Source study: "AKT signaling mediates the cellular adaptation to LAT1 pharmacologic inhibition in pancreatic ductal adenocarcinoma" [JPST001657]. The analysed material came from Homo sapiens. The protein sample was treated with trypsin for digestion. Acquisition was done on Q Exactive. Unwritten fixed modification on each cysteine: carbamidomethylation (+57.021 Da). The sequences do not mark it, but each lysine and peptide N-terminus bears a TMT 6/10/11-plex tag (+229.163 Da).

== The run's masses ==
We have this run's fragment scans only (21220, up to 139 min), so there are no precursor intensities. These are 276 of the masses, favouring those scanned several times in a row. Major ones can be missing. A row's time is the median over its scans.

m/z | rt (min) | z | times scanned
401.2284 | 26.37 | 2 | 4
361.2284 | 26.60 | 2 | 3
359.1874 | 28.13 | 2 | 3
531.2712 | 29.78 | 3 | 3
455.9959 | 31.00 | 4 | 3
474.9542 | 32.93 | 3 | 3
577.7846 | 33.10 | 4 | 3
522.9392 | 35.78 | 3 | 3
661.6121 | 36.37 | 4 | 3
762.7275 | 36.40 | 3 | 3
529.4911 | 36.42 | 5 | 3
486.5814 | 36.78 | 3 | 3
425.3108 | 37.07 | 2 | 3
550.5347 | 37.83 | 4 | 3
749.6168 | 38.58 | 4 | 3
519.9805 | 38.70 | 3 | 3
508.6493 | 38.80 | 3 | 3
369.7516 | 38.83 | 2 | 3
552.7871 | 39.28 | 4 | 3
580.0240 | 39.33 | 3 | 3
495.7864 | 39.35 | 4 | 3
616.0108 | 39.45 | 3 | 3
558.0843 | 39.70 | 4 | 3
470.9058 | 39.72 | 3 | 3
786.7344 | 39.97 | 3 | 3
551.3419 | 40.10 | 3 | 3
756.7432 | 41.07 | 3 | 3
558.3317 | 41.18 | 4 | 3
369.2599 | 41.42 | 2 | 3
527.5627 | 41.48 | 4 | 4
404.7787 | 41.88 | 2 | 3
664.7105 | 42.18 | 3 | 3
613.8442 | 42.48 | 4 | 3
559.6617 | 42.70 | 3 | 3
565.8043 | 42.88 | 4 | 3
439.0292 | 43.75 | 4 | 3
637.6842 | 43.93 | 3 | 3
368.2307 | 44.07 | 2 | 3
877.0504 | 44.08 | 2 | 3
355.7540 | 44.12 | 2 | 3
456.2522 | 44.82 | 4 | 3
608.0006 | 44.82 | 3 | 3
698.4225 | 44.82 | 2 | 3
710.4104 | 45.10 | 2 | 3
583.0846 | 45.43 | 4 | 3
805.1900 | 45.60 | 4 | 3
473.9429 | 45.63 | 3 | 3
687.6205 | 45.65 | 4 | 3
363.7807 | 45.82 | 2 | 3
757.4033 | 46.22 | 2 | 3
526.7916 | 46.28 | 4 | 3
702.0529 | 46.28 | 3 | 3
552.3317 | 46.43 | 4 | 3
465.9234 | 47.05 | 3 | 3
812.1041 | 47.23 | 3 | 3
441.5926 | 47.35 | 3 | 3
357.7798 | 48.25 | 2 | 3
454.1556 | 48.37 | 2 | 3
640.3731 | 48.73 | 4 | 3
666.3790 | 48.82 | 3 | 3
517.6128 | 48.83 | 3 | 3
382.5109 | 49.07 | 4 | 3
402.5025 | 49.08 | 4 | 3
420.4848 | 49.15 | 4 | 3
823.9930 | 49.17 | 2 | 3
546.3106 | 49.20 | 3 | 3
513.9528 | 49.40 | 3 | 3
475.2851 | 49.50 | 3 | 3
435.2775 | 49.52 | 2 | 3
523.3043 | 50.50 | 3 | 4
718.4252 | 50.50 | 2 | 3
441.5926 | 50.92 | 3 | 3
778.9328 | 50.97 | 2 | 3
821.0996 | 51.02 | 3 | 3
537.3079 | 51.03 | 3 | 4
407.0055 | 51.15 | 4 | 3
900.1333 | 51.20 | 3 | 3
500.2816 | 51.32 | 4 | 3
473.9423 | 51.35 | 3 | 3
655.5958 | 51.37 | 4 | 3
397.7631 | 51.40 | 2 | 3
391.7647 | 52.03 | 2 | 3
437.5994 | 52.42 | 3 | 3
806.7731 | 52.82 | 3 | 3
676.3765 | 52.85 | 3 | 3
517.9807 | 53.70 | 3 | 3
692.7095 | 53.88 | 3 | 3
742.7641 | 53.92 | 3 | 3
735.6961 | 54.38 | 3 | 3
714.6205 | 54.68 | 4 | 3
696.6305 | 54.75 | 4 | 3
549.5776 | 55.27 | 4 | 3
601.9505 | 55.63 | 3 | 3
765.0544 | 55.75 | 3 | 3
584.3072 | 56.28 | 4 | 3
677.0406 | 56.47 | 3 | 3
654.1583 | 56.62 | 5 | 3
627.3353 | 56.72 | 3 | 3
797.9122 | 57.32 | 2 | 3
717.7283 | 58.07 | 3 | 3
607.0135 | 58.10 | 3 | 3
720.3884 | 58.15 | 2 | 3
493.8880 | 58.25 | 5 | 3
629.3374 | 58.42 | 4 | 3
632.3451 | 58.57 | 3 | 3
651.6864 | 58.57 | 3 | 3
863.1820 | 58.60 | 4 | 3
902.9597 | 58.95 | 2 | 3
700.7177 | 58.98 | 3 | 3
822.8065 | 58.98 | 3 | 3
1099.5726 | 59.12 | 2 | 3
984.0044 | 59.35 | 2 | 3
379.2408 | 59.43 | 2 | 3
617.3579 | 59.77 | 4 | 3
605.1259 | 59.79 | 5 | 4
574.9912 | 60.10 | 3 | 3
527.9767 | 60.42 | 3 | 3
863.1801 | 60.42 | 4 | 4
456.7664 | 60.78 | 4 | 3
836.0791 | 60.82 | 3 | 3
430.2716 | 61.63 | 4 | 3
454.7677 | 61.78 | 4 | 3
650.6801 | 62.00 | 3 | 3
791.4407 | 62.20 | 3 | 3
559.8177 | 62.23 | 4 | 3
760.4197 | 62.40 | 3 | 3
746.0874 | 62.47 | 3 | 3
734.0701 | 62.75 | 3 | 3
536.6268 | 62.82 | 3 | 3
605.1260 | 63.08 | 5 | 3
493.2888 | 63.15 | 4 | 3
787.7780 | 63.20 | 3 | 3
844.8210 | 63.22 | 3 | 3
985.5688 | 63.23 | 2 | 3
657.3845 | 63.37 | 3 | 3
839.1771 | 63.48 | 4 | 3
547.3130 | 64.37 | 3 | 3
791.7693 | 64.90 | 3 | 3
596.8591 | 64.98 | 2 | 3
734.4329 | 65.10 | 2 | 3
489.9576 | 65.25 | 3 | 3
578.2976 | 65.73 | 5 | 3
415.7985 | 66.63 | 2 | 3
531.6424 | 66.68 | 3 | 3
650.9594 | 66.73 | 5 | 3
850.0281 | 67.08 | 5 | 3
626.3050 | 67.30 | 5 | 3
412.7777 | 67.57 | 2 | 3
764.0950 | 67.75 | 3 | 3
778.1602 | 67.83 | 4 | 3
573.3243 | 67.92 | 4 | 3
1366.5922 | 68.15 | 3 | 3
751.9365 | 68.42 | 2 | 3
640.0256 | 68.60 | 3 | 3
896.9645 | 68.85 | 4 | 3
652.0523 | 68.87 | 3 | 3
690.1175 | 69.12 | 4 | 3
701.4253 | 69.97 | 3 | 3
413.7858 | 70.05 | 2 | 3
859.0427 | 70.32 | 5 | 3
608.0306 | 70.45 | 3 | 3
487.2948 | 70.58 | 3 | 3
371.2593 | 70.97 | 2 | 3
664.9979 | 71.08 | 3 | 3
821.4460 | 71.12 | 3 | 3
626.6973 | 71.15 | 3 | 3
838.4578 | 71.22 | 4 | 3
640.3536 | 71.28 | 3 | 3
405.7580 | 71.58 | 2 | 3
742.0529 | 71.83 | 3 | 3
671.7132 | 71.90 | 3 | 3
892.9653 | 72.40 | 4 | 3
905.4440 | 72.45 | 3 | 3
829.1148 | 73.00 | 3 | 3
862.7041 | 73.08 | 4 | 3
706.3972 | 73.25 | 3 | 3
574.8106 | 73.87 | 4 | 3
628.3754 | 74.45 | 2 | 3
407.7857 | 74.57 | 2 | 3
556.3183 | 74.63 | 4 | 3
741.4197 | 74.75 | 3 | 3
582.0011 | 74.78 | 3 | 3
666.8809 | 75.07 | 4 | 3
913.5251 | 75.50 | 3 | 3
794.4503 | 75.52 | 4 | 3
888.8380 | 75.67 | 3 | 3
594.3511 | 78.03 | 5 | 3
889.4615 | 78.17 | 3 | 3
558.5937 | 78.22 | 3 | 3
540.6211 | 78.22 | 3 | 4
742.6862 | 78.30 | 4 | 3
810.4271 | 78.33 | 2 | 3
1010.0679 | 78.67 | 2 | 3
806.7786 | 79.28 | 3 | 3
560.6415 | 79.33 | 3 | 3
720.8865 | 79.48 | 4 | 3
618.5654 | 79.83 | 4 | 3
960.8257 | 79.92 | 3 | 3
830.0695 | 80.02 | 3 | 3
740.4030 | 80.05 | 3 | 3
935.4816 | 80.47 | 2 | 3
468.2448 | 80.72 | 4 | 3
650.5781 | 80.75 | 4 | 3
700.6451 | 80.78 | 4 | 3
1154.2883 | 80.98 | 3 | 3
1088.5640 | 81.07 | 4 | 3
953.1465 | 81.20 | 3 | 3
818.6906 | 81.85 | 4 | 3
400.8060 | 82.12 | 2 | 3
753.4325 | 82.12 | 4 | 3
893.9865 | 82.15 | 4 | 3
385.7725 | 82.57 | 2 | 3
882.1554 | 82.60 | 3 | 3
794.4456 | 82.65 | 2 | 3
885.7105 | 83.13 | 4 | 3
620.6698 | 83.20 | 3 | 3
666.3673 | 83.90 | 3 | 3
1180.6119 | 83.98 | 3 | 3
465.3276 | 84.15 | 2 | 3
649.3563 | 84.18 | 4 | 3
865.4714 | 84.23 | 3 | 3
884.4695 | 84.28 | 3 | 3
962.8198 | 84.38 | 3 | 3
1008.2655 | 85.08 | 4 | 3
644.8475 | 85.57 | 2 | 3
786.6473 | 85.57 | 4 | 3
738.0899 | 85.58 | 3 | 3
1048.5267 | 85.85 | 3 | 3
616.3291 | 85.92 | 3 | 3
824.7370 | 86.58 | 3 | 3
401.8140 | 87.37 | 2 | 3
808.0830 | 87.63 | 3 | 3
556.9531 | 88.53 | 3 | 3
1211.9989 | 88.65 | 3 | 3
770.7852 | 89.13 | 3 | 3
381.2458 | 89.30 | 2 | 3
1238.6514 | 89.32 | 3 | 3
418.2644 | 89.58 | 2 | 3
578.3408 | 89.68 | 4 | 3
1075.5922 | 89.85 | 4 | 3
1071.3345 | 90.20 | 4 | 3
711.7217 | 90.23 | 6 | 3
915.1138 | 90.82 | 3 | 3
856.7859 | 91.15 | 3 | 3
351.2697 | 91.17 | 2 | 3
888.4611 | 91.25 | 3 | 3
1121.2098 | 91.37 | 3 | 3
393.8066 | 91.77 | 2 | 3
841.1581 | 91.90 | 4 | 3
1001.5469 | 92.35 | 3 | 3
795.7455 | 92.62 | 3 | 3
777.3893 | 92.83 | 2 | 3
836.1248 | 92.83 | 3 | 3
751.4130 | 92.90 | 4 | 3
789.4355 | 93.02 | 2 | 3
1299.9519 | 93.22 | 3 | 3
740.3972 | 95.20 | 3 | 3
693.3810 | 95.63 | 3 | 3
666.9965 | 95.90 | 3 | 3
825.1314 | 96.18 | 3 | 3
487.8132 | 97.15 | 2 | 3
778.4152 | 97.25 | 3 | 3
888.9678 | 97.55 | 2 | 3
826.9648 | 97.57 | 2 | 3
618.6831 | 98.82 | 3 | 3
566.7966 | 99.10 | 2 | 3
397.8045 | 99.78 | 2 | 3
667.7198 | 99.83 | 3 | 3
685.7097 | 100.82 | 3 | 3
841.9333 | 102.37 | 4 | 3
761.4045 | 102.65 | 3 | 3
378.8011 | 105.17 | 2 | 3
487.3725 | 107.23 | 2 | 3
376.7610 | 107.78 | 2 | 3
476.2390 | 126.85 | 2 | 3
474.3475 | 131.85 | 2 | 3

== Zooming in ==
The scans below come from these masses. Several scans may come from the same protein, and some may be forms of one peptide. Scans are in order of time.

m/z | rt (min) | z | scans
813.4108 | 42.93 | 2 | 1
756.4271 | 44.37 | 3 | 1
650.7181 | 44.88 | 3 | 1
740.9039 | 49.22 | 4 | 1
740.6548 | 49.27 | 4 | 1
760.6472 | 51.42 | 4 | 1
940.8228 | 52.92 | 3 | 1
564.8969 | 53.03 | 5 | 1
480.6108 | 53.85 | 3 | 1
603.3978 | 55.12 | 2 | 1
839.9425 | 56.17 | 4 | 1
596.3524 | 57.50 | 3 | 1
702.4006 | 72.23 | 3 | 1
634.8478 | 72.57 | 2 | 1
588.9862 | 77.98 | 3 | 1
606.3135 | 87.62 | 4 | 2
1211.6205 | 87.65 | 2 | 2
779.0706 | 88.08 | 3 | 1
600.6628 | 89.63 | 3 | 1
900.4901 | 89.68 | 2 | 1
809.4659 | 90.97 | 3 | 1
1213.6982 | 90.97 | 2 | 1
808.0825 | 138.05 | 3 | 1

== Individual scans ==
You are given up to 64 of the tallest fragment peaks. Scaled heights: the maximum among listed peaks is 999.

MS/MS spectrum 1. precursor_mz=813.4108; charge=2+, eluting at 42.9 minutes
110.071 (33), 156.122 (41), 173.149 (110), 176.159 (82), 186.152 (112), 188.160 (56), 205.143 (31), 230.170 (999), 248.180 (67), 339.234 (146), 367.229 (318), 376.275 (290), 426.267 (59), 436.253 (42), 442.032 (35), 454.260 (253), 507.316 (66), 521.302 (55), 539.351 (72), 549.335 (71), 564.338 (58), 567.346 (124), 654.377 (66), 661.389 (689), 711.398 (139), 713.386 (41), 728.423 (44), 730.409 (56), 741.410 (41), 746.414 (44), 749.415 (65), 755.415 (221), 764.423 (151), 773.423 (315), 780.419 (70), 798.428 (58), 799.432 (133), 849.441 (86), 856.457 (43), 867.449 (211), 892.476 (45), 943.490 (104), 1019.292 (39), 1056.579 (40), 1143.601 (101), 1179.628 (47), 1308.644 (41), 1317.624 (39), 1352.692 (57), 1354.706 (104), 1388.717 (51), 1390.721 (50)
Annotated peaks:
110.071: H immonium
230.170: intact tag
339.234: a1
367.229: b1
376.275: y1
426.267: a2
436.253: b2-H2O
454.260: b2
507.316: y2
539.351: a3
549.335: b3-H2O
564.338: y3
567.346: b3
654.377: b4
661.389: y4
711.398: b5
730.409: y5-H3PO4
764.423: precursor-H3PO4++
780.419: b6-H2O
798.428: b6
867.449: b7-H3PO4
Candidate: HSLSGSS[Phospho]PGMK
How sure: 0.99

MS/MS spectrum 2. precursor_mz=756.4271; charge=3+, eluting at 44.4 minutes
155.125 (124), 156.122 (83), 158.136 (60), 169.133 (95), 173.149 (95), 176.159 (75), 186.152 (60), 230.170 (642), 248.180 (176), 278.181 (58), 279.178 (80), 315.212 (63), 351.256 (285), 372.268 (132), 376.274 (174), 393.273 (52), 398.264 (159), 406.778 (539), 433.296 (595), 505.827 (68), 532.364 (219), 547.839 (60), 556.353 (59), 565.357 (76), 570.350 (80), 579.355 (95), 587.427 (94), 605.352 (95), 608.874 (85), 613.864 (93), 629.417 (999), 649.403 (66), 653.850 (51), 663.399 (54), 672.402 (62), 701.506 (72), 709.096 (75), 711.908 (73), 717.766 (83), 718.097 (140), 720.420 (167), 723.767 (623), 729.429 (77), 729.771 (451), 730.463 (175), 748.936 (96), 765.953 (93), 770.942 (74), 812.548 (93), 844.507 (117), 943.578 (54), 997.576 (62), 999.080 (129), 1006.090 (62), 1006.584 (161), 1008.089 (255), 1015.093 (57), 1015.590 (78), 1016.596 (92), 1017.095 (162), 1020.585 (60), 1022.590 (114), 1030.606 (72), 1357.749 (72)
Annotated peaks:
230.170: intact tag
315.212: y4++
372.268: b2++
376.274: y1
406.778: b3-H3PO4++
433.296: y2
505.827: b5-H3PO4++
532.364: y3
570.350: b6-H3PO4++
587.427: b1
613.864: b7-H3PO4++
629.417: y4
653.850: b7-H2O++
663.399: b8-H3PO4++
720.420: b9-H3PO4++
723.767: precursor-H3PO4+++
730.463: y5
770.942: b10-H3PO4++
812.548: b3-H3PO4
844.507: y6
943.578: y7
1030.606: y8
1357.749: y11
Candidate: KRS[Phospho]PTESVNTPVGK
How sure: 0.99

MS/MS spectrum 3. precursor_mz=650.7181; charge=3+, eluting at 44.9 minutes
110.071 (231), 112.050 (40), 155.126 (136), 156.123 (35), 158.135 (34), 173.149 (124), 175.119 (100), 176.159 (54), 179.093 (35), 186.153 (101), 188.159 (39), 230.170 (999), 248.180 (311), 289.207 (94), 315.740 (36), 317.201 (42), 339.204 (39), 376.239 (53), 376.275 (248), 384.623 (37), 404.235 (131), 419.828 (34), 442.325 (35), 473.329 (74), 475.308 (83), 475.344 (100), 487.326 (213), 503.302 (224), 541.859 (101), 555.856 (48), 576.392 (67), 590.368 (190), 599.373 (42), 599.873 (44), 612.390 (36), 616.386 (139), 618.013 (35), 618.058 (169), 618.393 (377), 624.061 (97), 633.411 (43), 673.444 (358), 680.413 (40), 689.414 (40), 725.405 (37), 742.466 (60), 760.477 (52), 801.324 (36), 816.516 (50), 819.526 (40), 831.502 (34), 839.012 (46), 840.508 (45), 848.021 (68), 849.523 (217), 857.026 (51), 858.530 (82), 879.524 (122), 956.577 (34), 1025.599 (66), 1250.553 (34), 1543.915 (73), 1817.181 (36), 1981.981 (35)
Annotated peaks:
110.071: H immonium
230.170: intact tag
289.207: a1
317.201: b1
376.239: a2
376.275: y1
404.235: b2
475.308: a3
475.344: y2
487.326: b5++
503.302: b3
555.856: b6++
576.392: y3
590.368: b7-H3PO4++
616.386: b4
618.058: precursor-H3PO4+++
673.444: y4
689.414: b9-H3PO4++
742.466: y5-H3PO4
879.524: y6-H3PO4
Candidate: SSVIKHS[Phospho]PTVK
How sure: 0.99

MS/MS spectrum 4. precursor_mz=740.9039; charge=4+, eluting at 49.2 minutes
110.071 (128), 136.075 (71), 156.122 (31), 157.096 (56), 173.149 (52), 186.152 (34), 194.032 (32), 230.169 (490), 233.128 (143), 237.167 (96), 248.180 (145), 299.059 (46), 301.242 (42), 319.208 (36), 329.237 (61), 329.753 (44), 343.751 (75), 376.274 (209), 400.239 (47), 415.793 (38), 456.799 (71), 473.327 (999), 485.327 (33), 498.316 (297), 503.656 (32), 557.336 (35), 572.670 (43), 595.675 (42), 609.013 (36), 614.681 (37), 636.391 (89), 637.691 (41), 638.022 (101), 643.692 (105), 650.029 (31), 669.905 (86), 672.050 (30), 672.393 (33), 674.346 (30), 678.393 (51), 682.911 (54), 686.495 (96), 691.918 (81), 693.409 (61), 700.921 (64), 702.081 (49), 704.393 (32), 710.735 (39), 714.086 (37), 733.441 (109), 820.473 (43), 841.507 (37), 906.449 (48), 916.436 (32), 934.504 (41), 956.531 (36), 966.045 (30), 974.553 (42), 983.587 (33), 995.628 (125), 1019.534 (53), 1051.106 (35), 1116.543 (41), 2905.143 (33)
Annotated peaks:
110.071: H immonium
136.075: Y immonium
230.169: intact tag
237.167: y2++
301.242: a1
329.237: b1
343.751: b2++
376.274: y1
456.799: b4++
473.327: y2
498.316: b5-H3PO4++
636.391: y3
686.495: b2
733.441: y4
820.473: y5
995.628: b5-H3PO4
Candidate: VKPET[Phospho]PPRQSHSGSISPYPK via the M+1 peak
How sure: 0.85

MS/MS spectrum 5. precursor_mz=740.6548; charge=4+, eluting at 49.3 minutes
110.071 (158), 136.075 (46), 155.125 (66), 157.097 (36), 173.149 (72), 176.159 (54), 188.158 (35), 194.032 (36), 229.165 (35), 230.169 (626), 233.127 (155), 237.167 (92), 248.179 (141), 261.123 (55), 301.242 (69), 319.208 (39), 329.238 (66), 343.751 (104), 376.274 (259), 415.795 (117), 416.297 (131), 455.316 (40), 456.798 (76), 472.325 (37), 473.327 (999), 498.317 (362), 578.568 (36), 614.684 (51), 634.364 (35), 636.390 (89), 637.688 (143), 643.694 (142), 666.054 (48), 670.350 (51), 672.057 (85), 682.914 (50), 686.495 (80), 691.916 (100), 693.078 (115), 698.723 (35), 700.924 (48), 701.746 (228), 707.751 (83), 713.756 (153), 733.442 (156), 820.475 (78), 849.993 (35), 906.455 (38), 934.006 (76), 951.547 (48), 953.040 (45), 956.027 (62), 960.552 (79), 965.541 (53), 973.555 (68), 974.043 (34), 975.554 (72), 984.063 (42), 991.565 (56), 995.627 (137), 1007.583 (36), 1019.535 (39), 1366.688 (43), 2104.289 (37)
Annotated peaks:
110.071: H immonium
136.075: Y immonium
230.169: intact tag
233.127: internal PY-CO
237.167: y2++
261.123: internal PY
301.242: a1
329.238: b1
343.751: b2++
376.274: y1
455.316: y2-H2O
456.798: b4++
473.327: y2
498.317: b5-H3PO4++
636.390: y3
686.495: b2
733.442: y4
820.475: y5
934.006: y15++
995.627: b5-H3PO4
Candidate: VKPET[Phospho]PPRQSHSGSISPYPK
How sure: 0.90

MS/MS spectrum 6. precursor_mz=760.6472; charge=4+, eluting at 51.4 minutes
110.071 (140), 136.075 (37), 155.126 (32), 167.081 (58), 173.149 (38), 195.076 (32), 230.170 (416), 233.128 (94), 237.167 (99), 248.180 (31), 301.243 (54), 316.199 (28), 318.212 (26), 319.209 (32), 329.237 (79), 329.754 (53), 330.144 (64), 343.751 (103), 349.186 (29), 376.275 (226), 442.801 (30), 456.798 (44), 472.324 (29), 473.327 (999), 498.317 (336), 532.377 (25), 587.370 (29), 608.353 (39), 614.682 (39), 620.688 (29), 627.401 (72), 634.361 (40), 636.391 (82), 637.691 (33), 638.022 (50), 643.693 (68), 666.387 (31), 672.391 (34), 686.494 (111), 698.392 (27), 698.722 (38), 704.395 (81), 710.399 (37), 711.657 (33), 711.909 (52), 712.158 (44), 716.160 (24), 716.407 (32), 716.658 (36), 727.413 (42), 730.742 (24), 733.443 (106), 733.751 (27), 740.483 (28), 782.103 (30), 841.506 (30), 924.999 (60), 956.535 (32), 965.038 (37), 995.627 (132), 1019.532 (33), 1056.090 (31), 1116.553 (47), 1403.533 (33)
Compared with scan 5, this peptide measures about 79.97 Da heavier. Shared peaks include that scan's b2, b2++, b4++, y1, y2, y2++, y3 and y4.
Annotated peaks:
110.071: H immonium
136.075: Y immonium
230.170: intact tag
237.167: y2++
301.243: a1
329.237: b1
343.751: b2++
376.275: y1
456.798: b4++
473.327: y2
498.317: b5-H3PO4++
636.391: y3
686.494: b2
733.443: y4
924.999: y15-H3PO4++
965.038: b14-H3PO4++
995.627: b5-H3PO4
Candidate: VKPET[Phospho]PPRQSHSGSIS[Phospho]PYPK
How sure: 0.65
Other possibilities: VKPET[Phospho]PPRQS[Phospho]HSGSISPYPK [0.10]; VKPET[Phospho]PPRQSHS[Phospho]GSISPYPK [0.05]; VKPET[Phospho]PPRQSHSGS[Phospho]ISPYPK [0.05]
The fragments leave the site open.

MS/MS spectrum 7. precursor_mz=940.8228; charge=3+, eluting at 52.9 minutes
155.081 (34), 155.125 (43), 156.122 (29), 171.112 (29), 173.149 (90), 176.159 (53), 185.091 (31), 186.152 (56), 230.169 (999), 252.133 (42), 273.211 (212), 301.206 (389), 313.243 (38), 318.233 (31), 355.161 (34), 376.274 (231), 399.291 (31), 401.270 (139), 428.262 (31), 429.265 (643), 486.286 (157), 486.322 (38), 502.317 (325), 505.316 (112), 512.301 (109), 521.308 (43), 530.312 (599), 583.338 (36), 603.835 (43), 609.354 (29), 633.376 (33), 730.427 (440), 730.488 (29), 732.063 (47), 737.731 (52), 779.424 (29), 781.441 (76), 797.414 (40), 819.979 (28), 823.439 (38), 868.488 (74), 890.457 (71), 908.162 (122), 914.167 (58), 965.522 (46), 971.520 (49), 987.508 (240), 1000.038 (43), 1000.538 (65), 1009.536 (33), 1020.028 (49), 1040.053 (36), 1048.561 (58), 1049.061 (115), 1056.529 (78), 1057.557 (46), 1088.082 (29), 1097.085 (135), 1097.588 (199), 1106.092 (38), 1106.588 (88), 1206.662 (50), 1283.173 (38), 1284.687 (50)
Annotated peaks:
155.081: internal PG
185.091: internal PS
230.169: intact tag
252.133: internal PPG
273.211: a1
301.206: b1
355.161: internal PQE
376.274: y1
401.270: a2
429.265: b2
502.317: a3
505.316: y2
512.301: b3-H2O
530.312: b3
609.354: b4-H2O
633.376: y3
730.427: y4
779.424: y10-H3PO4++
781.441: b6
868.488: b14-H3PO4++
890.457: y5
908.162: precursor-H3PO4+++
965.522: b8
971.520: y14-H3PO4++
987.508: y6
1000.038: y15-H3PO4++
1000.538: y15-H3PO4++ iso1
1048.561: y16-H3PO4++
1049.061: y16-H3PO4++ iso1
1056.529: y7-H3PO4
1097.085: y17-H3PO4++
1097.588: y17-H3PO4++ iso1
Candidate: AQTPPGPSLSGSKS[Phospho]PCPQEK
How sure: 0.90
Other possibilities: AQTPPGPSLSGS[Phospho]KSPCPQEK [0.10]
The fragments leave the site open.

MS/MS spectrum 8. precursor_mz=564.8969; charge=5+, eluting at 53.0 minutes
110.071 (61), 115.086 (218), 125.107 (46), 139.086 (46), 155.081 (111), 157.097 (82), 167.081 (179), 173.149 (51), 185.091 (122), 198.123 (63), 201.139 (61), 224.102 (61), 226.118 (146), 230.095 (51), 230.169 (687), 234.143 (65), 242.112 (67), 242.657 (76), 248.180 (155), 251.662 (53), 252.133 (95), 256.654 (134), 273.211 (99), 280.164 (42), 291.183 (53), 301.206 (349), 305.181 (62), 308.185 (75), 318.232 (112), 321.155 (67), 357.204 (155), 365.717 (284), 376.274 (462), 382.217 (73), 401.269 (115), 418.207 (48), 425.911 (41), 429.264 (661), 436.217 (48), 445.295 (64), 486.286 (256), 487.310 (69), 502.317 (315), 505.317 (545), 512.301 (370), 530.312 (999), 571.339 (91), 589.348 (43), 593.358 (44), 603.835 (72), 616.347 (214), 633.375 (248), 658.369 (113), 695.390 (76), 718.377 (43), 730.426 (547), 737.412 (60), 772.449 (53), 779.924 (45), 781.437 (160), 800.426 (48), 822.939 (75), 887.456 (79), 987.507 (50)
Same neutral mass as scan 7, in a different charge state and at about the same time. Recurring here: that scan's b2, b3, b6, y1, y2, y3, y4 and y6.
Annotated peaks:
155.081: internal PG
157.097: internal PS-CO
167.081: internal PS-H2O
185.091: internal PS
198.123: internal PQ-CO
224.102: internal GPS-H2O
226.118: internal PQ
230.169: intact tag
242.112: internal GPS
252.133: internal PPG
273.211: a1
301.206: b1
308.185: y3-H2O++
357.204: y4-NH3++
365.717: y4++
376.274: y1
401.269: a2
429.264: b2
436.217: internal PPGPS
445.295: internal SK
487.310: y2-H2O
502.317: a3
505.317: y2
512.301: b3-H2O
530.312: b3
589.348: internal SGSK
616.347: y3-NH3
633.375: y3
730.426: y4
781.437: b6
822.939: y11-H3PO4++
987.507: y6
Candidate: AQTPPGPSLSGSKS[Phospho]PCPQEK
How sure: 0.60
Other possibilities: AQTPPGPSLS[Phospho]GSKSPCPQEK [0.20]; AQTPPGPSLSGS[Phospho]KSPCPQEK [0.15]
The fragments leave the site open.

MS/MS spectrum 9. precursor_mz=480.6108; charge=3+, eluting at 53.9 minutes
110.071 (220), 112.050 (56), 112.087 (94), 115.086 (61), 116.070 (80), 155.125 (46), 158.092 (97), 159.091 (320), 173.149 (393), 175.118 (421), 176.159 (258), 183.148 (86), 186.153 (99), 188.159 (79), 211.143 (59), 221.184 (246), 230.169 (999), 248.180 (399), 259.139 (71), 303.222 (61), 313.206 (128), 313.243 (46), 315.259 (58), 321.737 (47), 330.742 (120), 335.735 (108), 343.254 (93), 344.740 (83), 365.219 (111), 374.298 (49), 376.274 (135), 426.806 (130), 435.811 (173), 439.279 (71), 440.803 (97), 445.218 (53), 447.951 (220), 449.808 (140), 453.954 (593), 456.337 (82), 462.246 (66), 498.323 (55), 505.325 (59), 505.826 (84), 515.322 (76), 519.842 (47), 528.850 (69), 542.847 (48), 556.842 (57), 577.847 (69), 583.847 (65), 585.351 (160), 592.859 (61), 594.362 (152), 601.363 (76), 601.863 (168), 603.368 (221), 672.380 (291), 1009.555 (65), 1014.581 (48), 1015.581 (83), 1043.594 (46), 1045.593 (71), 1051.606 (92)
Annotated peaks:
112.087: R-NH3 immonium
158.092: y1-NH3
159.091: W immonium
175.118: y1
230.169: intact tag
259.139: y2-NH3
335.735: b2-H3PO4++
440.803: b4-H3PO4++
445.218: y3-NH3
447.951: precursor-H3PO4+++
462.246: y3
515.322: y6++
672.380: y5
Candidate: T[Phospho]KPIWTR
How sure: 0.99

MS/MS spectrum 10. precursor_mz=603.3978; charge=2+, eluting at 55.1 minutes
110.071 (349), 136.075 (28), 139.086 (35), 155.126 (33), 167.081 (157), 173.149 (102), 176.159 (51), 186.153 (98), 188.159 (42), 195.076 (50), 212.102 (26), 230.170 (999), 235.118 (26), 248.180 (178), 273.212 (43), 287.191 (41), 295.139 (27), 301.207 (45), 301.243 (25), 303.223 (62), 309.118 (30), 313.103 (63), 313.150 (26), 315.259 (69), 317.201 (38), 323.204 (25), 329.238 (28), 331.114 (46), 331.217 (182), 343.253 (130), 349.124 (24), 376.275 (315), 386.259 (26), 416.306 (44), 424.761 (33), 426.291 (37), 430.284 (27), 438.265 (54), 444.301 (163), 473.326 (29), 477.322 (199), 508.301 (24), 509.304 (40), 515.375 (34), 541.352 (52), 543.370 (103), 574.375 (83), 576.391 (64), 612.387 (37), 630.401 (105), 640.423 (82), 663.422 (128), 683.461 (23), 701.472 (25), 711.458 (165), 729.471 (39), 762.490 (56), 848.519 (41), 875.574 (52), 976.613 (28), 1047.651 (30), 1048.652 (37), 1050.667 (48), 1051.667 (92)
Annotated peaks:
230.170: intact tag
303.223: a1
331.217: b1
376.275: y1
416.306: a2
426.291: b2-H2O
444.301: b2
477.322: y2
515.375: a3
543.370: b3
576.391: y3
612.387: b4-H2O
630.401: b4
663.422: y4
701.472: a5
711.458: b5-H2O
729.471: b5
762.490: y5
875.574: y6
Candidate: TLVSVTK
How sure: 0.99

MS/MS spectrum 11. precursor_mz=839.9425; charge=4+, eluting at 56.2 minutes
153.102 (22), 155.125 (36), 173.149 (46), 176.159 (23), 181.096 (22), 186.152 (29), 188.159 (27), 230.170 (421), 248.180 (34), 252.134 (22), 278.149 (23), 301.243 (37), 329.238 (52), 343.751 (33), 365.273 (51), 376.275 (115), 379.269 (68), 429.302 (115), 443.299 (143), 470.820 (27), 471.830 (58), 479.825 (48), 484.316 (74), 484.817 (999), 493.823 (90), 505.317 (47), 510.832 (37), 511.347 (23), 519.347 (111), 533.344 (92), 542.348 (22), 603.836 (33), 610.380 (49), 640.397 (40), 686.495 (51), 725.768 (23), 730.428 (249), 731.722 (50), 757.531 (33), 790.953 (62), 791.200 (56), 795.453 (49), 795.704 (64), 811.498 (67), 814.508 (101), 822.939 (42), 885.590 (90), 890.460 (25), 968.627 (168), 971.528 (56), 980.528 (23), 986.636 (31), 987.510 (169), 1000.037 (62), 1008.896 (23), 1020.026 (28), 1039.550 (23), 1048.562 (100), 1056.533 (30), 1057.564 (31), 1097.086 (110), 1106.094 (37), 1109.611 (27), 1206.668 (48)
Compared with scan 7, this peptide measures about 536.29 Da heavier. Recurring here: that scan's y1, y2, y4, y5 and y6.
Annotated peaks:
230.170: intact tag
252.134: internal PPG
301.243: a1
329.238: b1
343.751: b2++
376.275: y1
379.269: b3++
429.302: internal KA
443.299: b4++
484.817: b5-H3PO4++
505.317: y2
533.344: b6-H3PO4++
610.380: b8-H3PO4++
686.495: b2
730.428: y4
757.531: b3
822.939: y11-H3PO4++
885.590: b4
890.460: y5
968.627: b5-H3PO4
971.528: y14-H3PO4++
987.510: y6
1000.037: y15-H3PO4++
1048.562: y16-H3PO4++
1056.533: y7-H3PO4
1097.086: y17-H3PO4++
Candidate: VKAQT[Phospho]PPGPSLSGSKS[Phospho]PCPQEK
How sure: 0.80
Other possibilities: VKAQT[Phospho]PPGPSLSGS[Phospho]KSPCPQEK [0.10]; VKAQT[Phospho]PPGPSLS[Phospho]GSKSPCPQEK [0.10]
The fragments leave the site open.

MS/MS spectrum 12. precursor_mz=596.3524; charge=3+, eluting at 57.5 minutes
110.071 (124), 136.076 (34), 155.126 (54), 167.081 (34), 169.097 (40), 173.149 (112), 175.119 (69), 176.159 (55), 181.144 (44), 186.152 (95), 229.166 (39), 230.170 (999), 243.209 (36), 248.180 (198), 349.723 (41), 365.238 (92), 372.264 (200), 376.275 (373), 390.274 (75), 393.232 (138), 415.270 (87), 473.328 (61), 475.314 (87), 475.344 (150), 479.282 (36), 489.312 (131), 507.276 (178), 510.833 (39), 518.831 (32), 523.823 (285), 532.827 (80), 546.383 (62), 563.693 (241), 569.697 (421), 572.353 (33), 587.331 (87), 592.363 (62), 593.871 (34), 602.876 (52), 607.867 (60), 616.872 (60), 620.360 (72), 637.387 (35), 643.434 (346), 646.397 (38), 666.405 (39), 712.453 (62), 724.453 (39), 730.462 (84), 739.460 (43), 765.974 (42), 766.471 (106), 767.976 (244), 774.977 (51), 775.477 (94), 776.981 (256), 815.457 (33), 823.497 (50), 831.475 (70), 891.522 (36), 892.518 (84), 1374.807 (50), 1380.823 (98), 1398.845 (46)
Annotated peaks:
136.076: Y immonium
230.170: intact tag
365.238: a1
376.275: y1
393.232: b1
475.344: y2
479.282: a2
489.312: b4++
507.276: b2
523.823: b5-H3PO4++
546.383: y3
563.693: precursor-H3PO4+++
572.353: b6-H3PO4++
592.363: a3
607.867: b7-H3PO4++
620.360: b3
643.434: y4
712.453: y5-H3PO4
Candidate: YNLKS[Phospho]PAVK
How sure: 0.99

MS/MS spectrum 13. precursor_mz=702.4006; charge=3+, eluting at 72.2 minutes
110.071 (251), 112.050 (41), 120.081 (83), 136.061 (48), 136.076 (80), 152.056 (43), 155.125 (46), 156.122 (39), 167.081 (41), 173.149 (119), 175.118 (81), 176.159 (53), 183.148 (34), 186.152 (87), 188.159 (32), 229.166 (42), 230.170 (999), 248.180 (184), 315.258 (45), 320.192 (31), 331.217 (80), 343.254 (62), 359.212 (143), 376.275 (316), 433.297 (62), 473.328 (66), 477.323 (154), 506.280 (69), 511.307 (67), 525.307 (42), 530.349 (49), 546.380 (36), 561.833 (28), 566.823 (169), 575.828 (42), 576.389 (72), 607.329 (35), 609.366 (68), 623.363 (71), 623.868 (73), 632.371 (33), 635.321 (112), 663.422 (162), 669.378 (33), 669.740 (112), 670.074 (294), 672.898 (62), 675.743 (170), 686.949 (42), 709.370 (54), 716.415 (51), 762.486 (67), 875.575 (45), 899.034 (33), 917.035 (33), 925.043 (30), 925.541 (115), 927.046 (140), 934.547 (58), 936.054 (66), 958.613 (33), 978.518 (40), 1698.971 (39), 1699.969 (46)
Against scan 10, this peptide measures about 899.40 Da heavier. Recurring here: scan 10's y1, y2, y3, y4, y5 and y6.
Annotated peaks:
120.081: F immonium
230.170: intact tag
331.217: a1
359.212: b1
376.275: y1
477.323: y2
506.280: b2
525.307: b5++
566.823: b6-H3PO4++
576.389: y3
607.329: a3
623.363: b7-H3PO4++
623.868: b7-H3PO4++ iso1
635.321: b3
663.422: y4
669.740: precursor-H3PO4+++
672.898: b8-H3PO4++
686.949: y9-H3PO4++
716.415: b9-H3PO4++
762.486: y5
875.575: y6
958.613: y7-H3PO4
Candidate: EFEGKT[Phospho]LVSVTK
How sure: 0.99

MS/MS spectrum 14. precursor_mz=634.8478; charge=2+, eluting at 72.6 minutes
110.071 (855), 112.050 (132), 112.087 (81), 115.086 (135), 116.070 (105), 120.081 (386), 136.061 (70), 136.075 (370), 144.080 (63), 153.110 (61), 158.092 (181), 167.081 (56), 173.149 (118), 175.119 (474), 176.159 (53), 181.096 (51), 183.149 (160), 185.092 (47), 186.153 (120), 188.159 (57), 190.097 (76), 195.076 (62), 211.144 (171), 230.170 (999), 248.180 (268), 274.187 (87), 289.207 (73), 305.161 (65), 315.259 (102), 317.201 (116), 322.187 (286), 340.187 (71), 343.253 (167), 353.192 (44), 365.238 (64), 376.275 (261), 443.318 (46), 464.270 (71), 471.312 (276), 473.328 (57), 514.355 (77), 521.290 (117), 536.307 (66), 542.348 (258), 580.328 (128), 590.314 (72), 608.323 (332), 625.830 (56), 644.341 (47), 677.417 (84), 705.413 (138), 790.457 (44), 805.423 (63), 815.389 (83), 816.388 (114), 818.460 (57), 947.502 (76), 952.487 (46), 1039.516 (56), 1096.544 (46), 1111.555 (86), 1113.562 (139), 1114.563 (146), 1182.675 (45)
Annotated peaks:
112.087: R-NH3 immonium
120.081: F immonium
158.092: y1-NH3
175.119: y1
230.170: intact tag
289.207: a1
305.161: y2-NH3
317.201: b1
322.187: y2
340.187: internal PLE
464.270: b2
521.290: b3
580.328: a4
590.314: b4-H2O
608.323: b4
644.341: y5-NH3
805.423: y7
818.460: b6
947.502: b7
952.487: y8
Candidate: SFGSPLEFR
How sure: 0.99

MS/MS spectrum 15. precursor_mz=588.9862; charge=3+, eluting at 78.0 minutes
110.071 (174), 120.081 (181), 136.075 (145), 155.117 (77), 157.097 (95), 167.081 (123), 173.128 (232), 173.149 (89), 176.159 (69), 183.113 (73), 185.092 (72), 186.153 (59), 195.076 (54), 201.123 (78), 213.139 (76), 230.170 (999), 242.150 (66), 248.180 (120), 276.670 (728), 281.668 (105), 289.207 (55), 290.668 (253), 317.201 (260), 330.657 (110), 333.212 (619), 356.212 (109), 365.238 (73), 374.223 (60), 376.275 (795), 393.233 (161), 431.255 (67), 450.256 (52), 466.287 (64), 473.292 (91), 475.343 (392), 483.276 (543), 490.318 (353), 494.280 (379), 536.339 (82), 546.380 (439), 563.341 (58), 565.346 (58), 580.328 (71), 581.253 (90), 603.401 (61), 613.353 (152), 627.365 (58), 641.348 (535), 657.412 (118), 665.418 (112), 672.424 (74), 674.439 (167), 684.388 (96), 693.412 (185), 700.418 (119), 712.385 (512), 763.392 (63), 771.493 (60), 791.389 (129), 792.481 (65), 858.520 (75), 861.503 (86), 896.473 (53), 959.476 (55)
Annotated peaks:
120.081: F immonium
136.075: Y immonium
230.170: intact tag
365.238: a1
376.275: y1
393.233: b1
466.287: a2
473.292: y2-NH3
490.318: y2
494.280: b2
603.401: y3
613.353: a3
641.348: b3
672.424: y4-H3PO4
684.388: a4
712.385: b4
771.493: y5-H3PO4
858.520: y6-H3PO4
896.473: b6
Candidate: YTFAPSVS[Phospho]LNK
How sure: 0.90

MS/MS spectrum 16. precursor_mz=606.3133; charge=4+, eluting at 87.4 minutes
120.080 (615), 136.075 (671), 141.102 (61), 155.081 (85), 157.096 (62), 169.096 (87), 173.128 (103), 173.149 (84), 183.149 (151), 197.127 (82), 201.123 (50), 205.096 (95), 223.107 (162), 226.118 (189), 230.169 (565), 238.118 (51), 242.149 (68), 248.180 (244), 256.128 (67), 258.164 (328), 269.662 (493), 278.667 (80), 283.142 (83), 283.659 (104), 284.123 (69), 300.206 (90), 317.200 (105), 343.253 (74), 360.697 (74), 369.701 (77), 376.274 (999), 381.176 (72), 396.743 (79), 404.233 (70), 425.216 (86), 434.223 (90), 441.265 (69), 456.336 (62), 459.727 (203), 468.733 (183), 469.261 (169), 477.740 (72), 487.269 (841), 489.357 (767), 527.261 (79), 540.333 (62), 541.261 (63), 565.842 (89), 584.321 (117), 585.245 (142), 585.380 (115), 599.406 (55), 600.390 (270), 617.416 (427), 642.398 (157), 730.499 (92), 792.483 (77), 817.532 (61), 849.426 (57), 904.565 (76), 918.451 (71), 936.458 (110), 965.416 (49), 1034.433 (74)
Annotated peaks:
120.080: F immonium
136.075: Y immonium
155.081: internal PG
157.096: internal GV
173.128: internal SL-CO
201.123: internal SL
205.096: internal FG
230.169: intact tag
242.149: internal LQ
284.123: internal PGE
317.200: b1
376.274: y1
381.176: internal PPGE
404.233: b2
487.269: b3-H3PO4
489.357: y2
527.261: y17++++
584.321: b4-H3PO4
585.245: b3
599.406: y3-H2O
600.390: y3-NH3
617.416: y3
730.499: y4
817.532: y5
904.565: y6
965.416: b7
1034.433: b8-H2O
Candidate: SST[Phospho]PPGESYFGVSSLQLK
How sure: 0.95

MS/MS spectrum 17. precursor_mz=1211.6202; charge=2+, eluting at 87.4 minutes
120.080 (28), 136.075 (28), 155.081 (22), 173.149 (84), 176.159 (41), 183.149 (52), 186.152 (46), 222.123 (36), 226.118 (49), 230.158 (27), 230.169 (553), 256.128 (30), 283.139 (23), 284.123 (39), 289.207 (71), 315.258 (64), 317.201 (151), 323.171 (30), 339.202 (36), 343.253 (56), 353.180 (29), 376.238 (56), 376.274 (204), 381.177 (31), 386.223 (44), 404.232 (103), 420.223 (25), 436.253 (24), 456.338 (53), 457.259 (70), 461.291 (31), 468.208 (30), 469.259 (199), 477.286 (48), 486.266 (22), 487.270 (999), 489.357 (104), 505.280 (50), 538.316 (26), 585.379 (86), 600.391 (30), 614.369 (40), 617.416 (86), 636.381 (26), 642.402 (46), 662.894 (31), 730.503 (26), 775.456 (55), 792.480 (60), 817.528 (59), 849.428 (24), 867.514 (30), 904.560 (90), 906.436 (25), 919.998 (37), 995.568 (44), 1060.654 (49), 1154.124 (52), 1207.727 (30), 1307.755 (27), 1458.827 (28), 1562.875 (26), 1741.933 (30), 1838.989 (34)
Same neutral mass as scan 16, at another charge and at about the same time. A modification may sit on another residue here, which would move the fragments between the two sites. The peaks in common include scan 16's b1, b2, y1, y2, y3, y4, y5 and y6.
Annotated peaks:
120.080: F immonium
136.075: Y immonium
155.081: internal PG
230.169: intact tag
284.123: internal PGE
289.207: a1
317.201: b1
353.180: internal TPPG
376.238: a2
376.274: y1
381.177: internal PPGE
386.223: b2-H2O
404.232: b2
477.286: a3
487.270: b3-H2O
489.357: y2
505.280: b3
600.391: y3-NH3
617.416: y3
730.503: y4
817.528: y5
904.560: y6
1060.654: y8
1207.727: y9
Candidate: SSTPPGES[Phospho]YFGVSSLQLK
How sure: 0.60
Other possibilities: SSTPPGESY[Phospho]FGVSSLQLK [0.35]
The fragments leave the site open.

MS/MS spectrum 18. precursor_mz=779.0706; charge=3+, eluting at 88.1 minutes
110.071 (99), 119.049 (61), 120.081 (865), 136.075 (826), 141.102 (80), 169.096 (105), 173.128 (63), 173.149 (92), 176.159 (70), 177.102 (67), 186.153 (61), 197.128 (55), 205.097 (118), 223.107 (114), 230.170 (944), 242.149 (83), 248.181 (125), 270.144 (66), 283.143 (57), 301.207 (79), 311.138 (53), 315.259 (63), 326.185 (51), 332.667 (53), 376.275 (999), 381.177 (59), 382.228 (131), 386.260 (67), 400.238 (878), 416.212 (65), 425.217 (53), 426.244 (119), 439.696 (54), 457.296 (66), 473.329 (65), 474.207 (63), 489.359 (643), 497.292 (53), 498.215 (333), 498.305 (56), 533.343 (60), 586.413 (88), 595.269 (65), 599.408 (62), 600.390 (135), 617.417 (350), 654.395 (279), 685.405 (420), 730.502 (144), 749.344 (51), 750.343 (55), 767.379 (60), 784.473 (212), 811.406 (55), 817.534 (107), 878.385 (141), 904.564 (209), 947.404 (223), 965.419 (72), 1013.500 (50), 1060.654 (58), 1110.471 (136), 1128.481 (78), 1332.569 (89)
Compared with scan 16, this peptide measures about 87.03 Da lighter. Shared peaks include that scan's y1, y2, y3, y4, y5 and y6. Shifted by that mass: scan 16's b3 to 498.215 (b2 here), b7 to 878.385 (b6 here).
Annotated peaks:
120.081: F immonium
136.075: Y immonium
177.102: internal FG-CO
205.097: internal FG
230.170: intact tag
242.149: internal LQ
283.143: internal YF-CO
311.138: internal YF
376.275: y1
381.177: internal PPGE
400.238: b2-H3PO4
416.212: internal SSLQ
489.359: y2
497.292: b3-H3PO4
498.215: b2
595.269: b3
599.408: y3-H2O
600.390: y3-NH3
617.417: y3
730.502: y4
749.344: b5
817.534: y5
878.385: b6
904.564: y6
947.404: b7-H2O
965.419: b7
1060.654: y8
1110.471: b8-H2O
1128.481: b8
1332.569: b10
Candidate: ST[Phospho]PPGESYFGVSSLQLK
How sure: 0.80
Other possibilities: S[Phospho]TPPGESYFGVSSLQLK [0.20]
The fragments leave the site open.

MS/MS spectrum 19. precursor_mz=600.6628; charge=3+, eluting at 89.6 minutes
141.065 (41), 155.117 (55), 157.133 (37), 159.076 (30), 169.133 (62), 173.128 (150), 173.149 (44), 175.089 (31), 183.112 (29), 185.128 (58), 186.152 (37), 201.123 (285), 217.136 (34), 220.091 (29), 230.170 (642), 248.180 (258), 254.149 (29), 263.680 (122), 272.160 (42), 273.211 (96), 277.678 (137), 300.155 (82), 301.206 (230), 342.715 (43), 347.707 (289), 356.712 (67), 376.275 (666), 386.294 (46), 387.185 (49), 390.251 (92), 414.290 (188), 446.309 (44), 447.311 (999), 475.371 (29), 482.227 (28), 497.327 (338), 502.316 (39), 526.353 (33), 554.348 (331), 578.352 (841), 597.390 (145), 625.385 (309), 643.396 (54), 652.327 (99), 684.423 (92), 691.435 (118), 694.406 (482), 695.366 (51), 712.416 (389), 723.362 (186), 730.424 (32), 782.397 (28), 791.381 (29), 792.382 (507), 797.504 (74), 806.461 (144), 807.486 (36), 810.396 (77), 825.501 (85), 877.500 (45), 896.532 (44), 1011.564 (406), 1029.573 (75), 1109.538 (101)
Annotated peaks:
141.065: internal AS-H2O
157.133: internal LA-CO
159.076: internal AS
173.128: internal SL-CO
183.112: internal SL-H2O
185.128: internal LA
201.123: internal SL
230.170: intact tag
254.149: internal ASL-H2O
272.160: internal ASL
273.211: a1
300.155: internal LAD
301.206: b1
376.275: y1
386.294: a2
387.185: internal SLAD
414.290: b2
447.311: y2
497.327: b3-H3PO4
554.348: b4-H3PO4
578.352: y3
625.385: b5-H3PO4
652.327: b4
691.435: y4
695.366: a5
712.416: b6-H3PO4
723.362: b5
782.397: a6
792.382: b6-H2O
806.461: y5
810.396: b6
825.501: b7-H3PO4
877.500: y6
896.532: b8-H3PO4
1011.564: b9-H3PO4
1109.538: b9
Candidate: AIT[Phospho]GASLADIMAK
How sure: 0.99

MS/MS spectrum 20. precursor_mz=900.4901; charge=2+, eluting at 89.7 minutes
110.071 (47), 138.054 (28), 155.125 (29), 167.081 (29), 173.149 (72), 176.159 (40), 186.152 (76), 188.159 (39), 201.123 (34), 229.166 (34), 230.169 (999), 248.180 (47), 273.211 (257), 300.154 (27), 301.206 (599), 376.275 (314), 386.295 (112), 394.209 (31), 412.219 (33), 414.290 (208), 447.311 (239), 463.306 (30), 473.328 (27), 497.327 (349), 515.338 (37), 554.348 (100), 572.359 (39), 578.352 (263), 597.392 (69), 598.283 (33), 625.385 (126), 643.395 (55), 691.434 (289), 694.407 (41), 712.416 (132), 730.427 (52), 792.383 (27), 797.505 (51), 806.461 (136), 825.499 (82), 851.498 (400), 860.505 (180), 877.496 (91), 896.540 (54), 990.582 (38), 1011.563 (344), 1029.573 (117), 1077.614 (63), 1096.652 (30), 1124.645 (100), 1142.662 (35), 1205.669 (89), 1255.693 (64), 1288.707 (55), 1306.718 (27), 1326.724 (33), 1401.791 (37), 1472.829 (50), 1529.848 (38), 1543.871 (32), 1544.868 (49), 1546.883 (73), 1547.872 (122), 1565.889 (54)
The same neutral mass as scan 19, in a different charge state and at about the same time. Shared peaks include scan 19's b1, b2, y1, y2, y3, y4, y5 and y6.
Annotated peaks:
201.123: internal SL
230.169: intact tag
273.211: a1
300.154: internal LAD
301.206: b1
376.275: y1
386.295: a2
414.290: b2
447.311: y2
497.327: b3-H3PO4
554.348: b4-H3PO4
578.352: y3
625.385: b5-H3PO4
691.434: y4
712.416: b6-H3PO4
792.383: b6-H2O
806.461: y5
825.499: b7-H3PO4
851.498: precursor-H3PO4++
877.496: y6
896.540: b8-H3PO4
990.582: y7
1011.563: b9-H3PO4
1077.614: y8
1124.645: b10-H3PO4
1205.669: y10
1255.693: b11-H3PO4
1288.707: y11-H3PO4
1326.724: b12-H3PO4
1401.791: y12-H3PO4
Candidate: AIT[Phospho]GASLADIMAK
How sure: 0.95

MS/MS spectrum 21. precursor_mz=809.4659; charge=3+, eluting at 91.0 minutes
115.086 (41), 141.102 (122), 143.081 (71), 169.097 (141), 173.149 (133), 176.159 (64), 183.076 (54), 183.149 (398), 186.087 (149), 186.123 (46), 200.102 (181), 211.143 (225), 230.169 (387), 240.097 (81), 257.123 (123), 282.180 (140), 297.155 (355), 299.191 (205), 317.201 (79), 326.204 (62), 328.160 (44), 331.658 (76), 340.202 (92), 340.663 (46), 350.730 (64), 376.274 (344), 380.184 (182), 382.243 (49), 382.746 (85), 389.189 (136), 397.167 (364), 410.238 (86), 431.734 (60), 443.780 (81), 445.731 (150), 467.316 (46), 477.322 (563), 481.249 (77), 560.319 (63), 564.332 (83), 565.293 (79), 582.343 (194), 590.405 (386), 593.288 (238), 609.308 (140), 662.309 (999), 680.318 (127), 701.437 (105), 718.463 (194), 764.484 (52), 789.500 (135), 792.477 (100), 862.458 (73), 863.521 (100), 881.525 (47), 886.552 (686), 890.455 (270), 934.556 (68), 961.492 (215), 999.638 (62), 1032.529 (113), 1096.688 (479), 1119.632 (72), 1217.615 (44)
Annotated peaks:
115.086: internal AA-CO
141.102: internal PA-CO
143.081: internal AA
169.097: internal PA
183.149: internal PL-CO
186.087: internal QG
200.102: internal AQ
211.143: internal PL
230.169: intact tag
257.123: internal AQG
282.180: internal PLA
297.155: internal PAQ
328.160: internal AAQG
350.730: y4-H2O++
376.274: y1
397.167: b1
410.238: internal LPAQ
443.780: y6++
477.322: y2
565.293: a3
582.343: b4-H3PO4
590.405: y3
593.288: b3
662.309: b4-H2O
680.318: b4
701.437: y4-NH3
718.463: y4
789.500: y5
792.477: b6-H3PO4
862.458: a6
863.521: b7-H3PO4
886.552: y6
890.455: b6
934.556: b8-H3PO4
961.492: b7
999.638: y7
1032.529: b8
1096.688: y8
1119.632: b10-H3PO4
1217.615: b10
Candidate: S[Phospho]PVSPLAAQGIPLPAQLTK
How sure: 0.99

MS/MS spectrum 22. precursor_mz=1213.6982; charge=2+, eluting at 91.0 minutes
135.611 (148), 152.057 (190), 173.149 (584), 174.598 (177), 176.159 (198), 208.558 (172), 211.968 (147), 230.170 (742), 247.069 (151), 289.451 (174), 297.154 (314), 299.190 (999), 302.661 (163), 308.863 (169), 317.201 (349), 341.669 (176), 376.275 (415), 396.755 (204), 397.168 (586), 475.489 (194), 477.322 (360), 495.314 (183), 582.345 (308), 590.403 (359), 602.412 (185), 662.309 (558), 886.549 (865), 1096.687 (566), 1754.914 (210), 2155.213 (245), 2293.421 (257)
Same neutral mass as scan 21, in a different charge state and at about the same time. Recurring here: scan 21's b1, y1, y2, y3, y6 and y8.
Annotated peaks:
230.170: intact tag
297.154: internal PAQ
376.275: y1
397.168: b1
477.322: y2
495.314: b3-H3PO4
582.345: b4-H3PO4
590.403: y3
662.309: b4-H2O
886.549: y6
1096.687: y8
Candidate: S[Phospho]PVSPLAAQGIPLPAQLTK
How sure: 0.90

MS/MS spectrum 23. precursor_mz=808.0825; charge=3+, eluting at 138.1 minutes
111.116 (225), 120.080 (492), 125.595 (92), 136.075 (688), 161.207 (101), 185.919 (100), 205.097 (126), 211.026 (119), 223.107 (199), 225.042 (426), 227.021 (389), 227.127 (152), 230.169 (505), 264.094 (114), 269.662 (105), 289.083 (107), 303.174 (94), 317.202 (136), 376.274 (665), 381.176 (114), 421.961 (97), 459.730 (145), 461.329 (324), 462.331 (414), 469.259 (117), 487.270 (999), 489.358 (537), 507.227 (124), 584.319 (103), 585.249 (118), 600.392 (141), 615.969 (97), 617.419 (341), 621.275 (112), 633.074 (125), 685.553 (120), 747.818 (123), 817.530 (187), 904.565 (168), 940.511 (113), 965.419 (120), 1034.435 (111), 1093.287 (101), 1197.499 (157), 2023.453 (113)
The same neutral mass as scan 16, in a different charge state, but 51 min later. Shared peaks include that scan's b1, b3, b7, y1, y2, y3, y5 and y6.
Annotated peaks:
120.080: F immonium
136.075: Y immonium
205.097: internal FG
230.169: intact tag
317.202: b1
376.274: y1
381.176: internal PPGE
487.270: b3-H3PO4
489.358: y2
584.319: b4-H3PO4
585.249: b3
600.392: y3-NH3
617.419: y3
817.530: y5
904.565: y6
965.419: b7
1034.435: b8-H2O
1197.499: b9-H2O
Candidate: SST[Phospho]PPGESYFGVSSLQLK
How sure: 0.70
Other possibilities: SS[Phospho]TPPGESYFGVSSLQLK [0.25]
The fragments leave the site open.

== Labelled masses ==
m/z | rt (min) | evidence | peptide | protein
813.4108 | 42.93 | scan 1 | HSLSGSS[Phospho]PGMK | SRRM2
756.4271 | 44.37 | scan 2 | KRS[Phospho]PTESVNTPVGK | MADD
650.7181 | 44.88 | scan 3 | SSVIKHS[Phospho]PTVK | MADD
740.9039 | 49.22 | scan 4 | VKPET[Phospho]PPRQSHSGSISPYPK via the M+1 peak | SRRM2
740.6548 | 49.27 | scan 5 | VKPET[Phospho]PPRQSHSGSISPYPK | SRRM2
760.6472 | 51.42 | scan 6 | VKPET[Phospho]PPRQSHSGSIS[Phospho]PYPK (site uncertain) | SRRM2
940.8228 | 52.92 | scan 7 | AQTPPGPSLSGSKS[Phospho]PCPQEK (site uncertain) | SRRM2
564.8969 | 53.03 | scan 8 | AQTPPGPSLSGSKS[Phospho]PCPQEK (site uncertain) | SRRM2
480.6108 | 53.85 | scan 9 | T[Phospho]KPIWTR | HSP90AA1 (or a close relative)
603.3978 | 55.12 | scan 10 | TLVSVTK | HSP90AA1 (or a close relative)
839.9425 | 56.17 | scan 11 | VKAQT[Phospho]PPGPSLSGSKS[Phospho]PCPQEK (site uncertain) | SRRM2
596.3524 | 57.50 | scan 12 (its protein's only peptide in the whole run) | YNLKS[Phospho]PAVK | UBE2J1 (rests on one peptide)
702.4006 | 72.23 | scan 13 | EFEGKT[Phospho]LVSVTK | HSP90AA1 (or a close relative)
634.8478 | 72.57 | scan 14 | SFGSPLEFR | SRRM2
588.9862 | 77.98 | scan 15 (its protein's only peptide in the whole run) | YTFAPSVS[Phospho]LNK | PDLIM7 (rests on one peptide)
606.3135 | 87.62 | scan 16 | SST[Phospho]PPGESYFGVSSLQLK | SRRM2
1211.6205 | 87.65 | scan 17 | SSTPPGES[Phospho]YFGVSSLQLK (site uncertain) | SRRM2
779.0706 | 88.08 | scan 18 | ST[Phospho]PPGESYFGVSSLQLK (site uncertain) | SRRM2
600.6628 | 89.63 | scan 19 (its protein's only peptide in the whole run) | AIT[Phospho]GASLADIMAK | RPL24 (rests on one peptide)
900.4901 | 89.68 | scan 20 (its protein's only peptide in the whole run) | AIT[Phospho]GASLADIMAK | RPL24 (rests on one peptide)
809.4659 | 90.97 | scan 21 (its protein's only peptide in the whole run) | S[Phospho]PVSPLAAQGIPLPAQLTK | KCTD15 (rests on one peptide)
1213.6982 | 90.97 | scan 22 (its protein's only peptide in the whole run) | S[Phospho]PVSPLAAQGIPLPAQLTK | KCTD15 (rests on one peptide)
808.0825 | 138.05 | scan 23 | SST[Phospho]PPGESYFGVSSLQLK (site uncertain) | SRRM2

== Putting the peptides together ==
- Scans 1, 4, 5, 6, 7, 8, 11, 14, 16, 17, 18 and 23: 7 peptides of Serine/arginine repetitive matrix protein 2 (SRRM2, Q9UQ35). These scans cover residues 979-1020, 1041-1058, 1326-1334 and 1457-1467 of its 2752 residues.
- Scans 2 and 3: 2 peptides of MAP kinase-activating death domain protein (MADD, Q8WXG6). These scans cover residues 915-925 and 1057-1070 of its 1647 residues.
- Scans 9, 10 and 13: 3 peptides of Heat shock protein HSP 90-alpha (HSP90AA1, P07900). These scans cover residues 293-299 and 535-546 of its 732 residues. Each could also come from a close relative.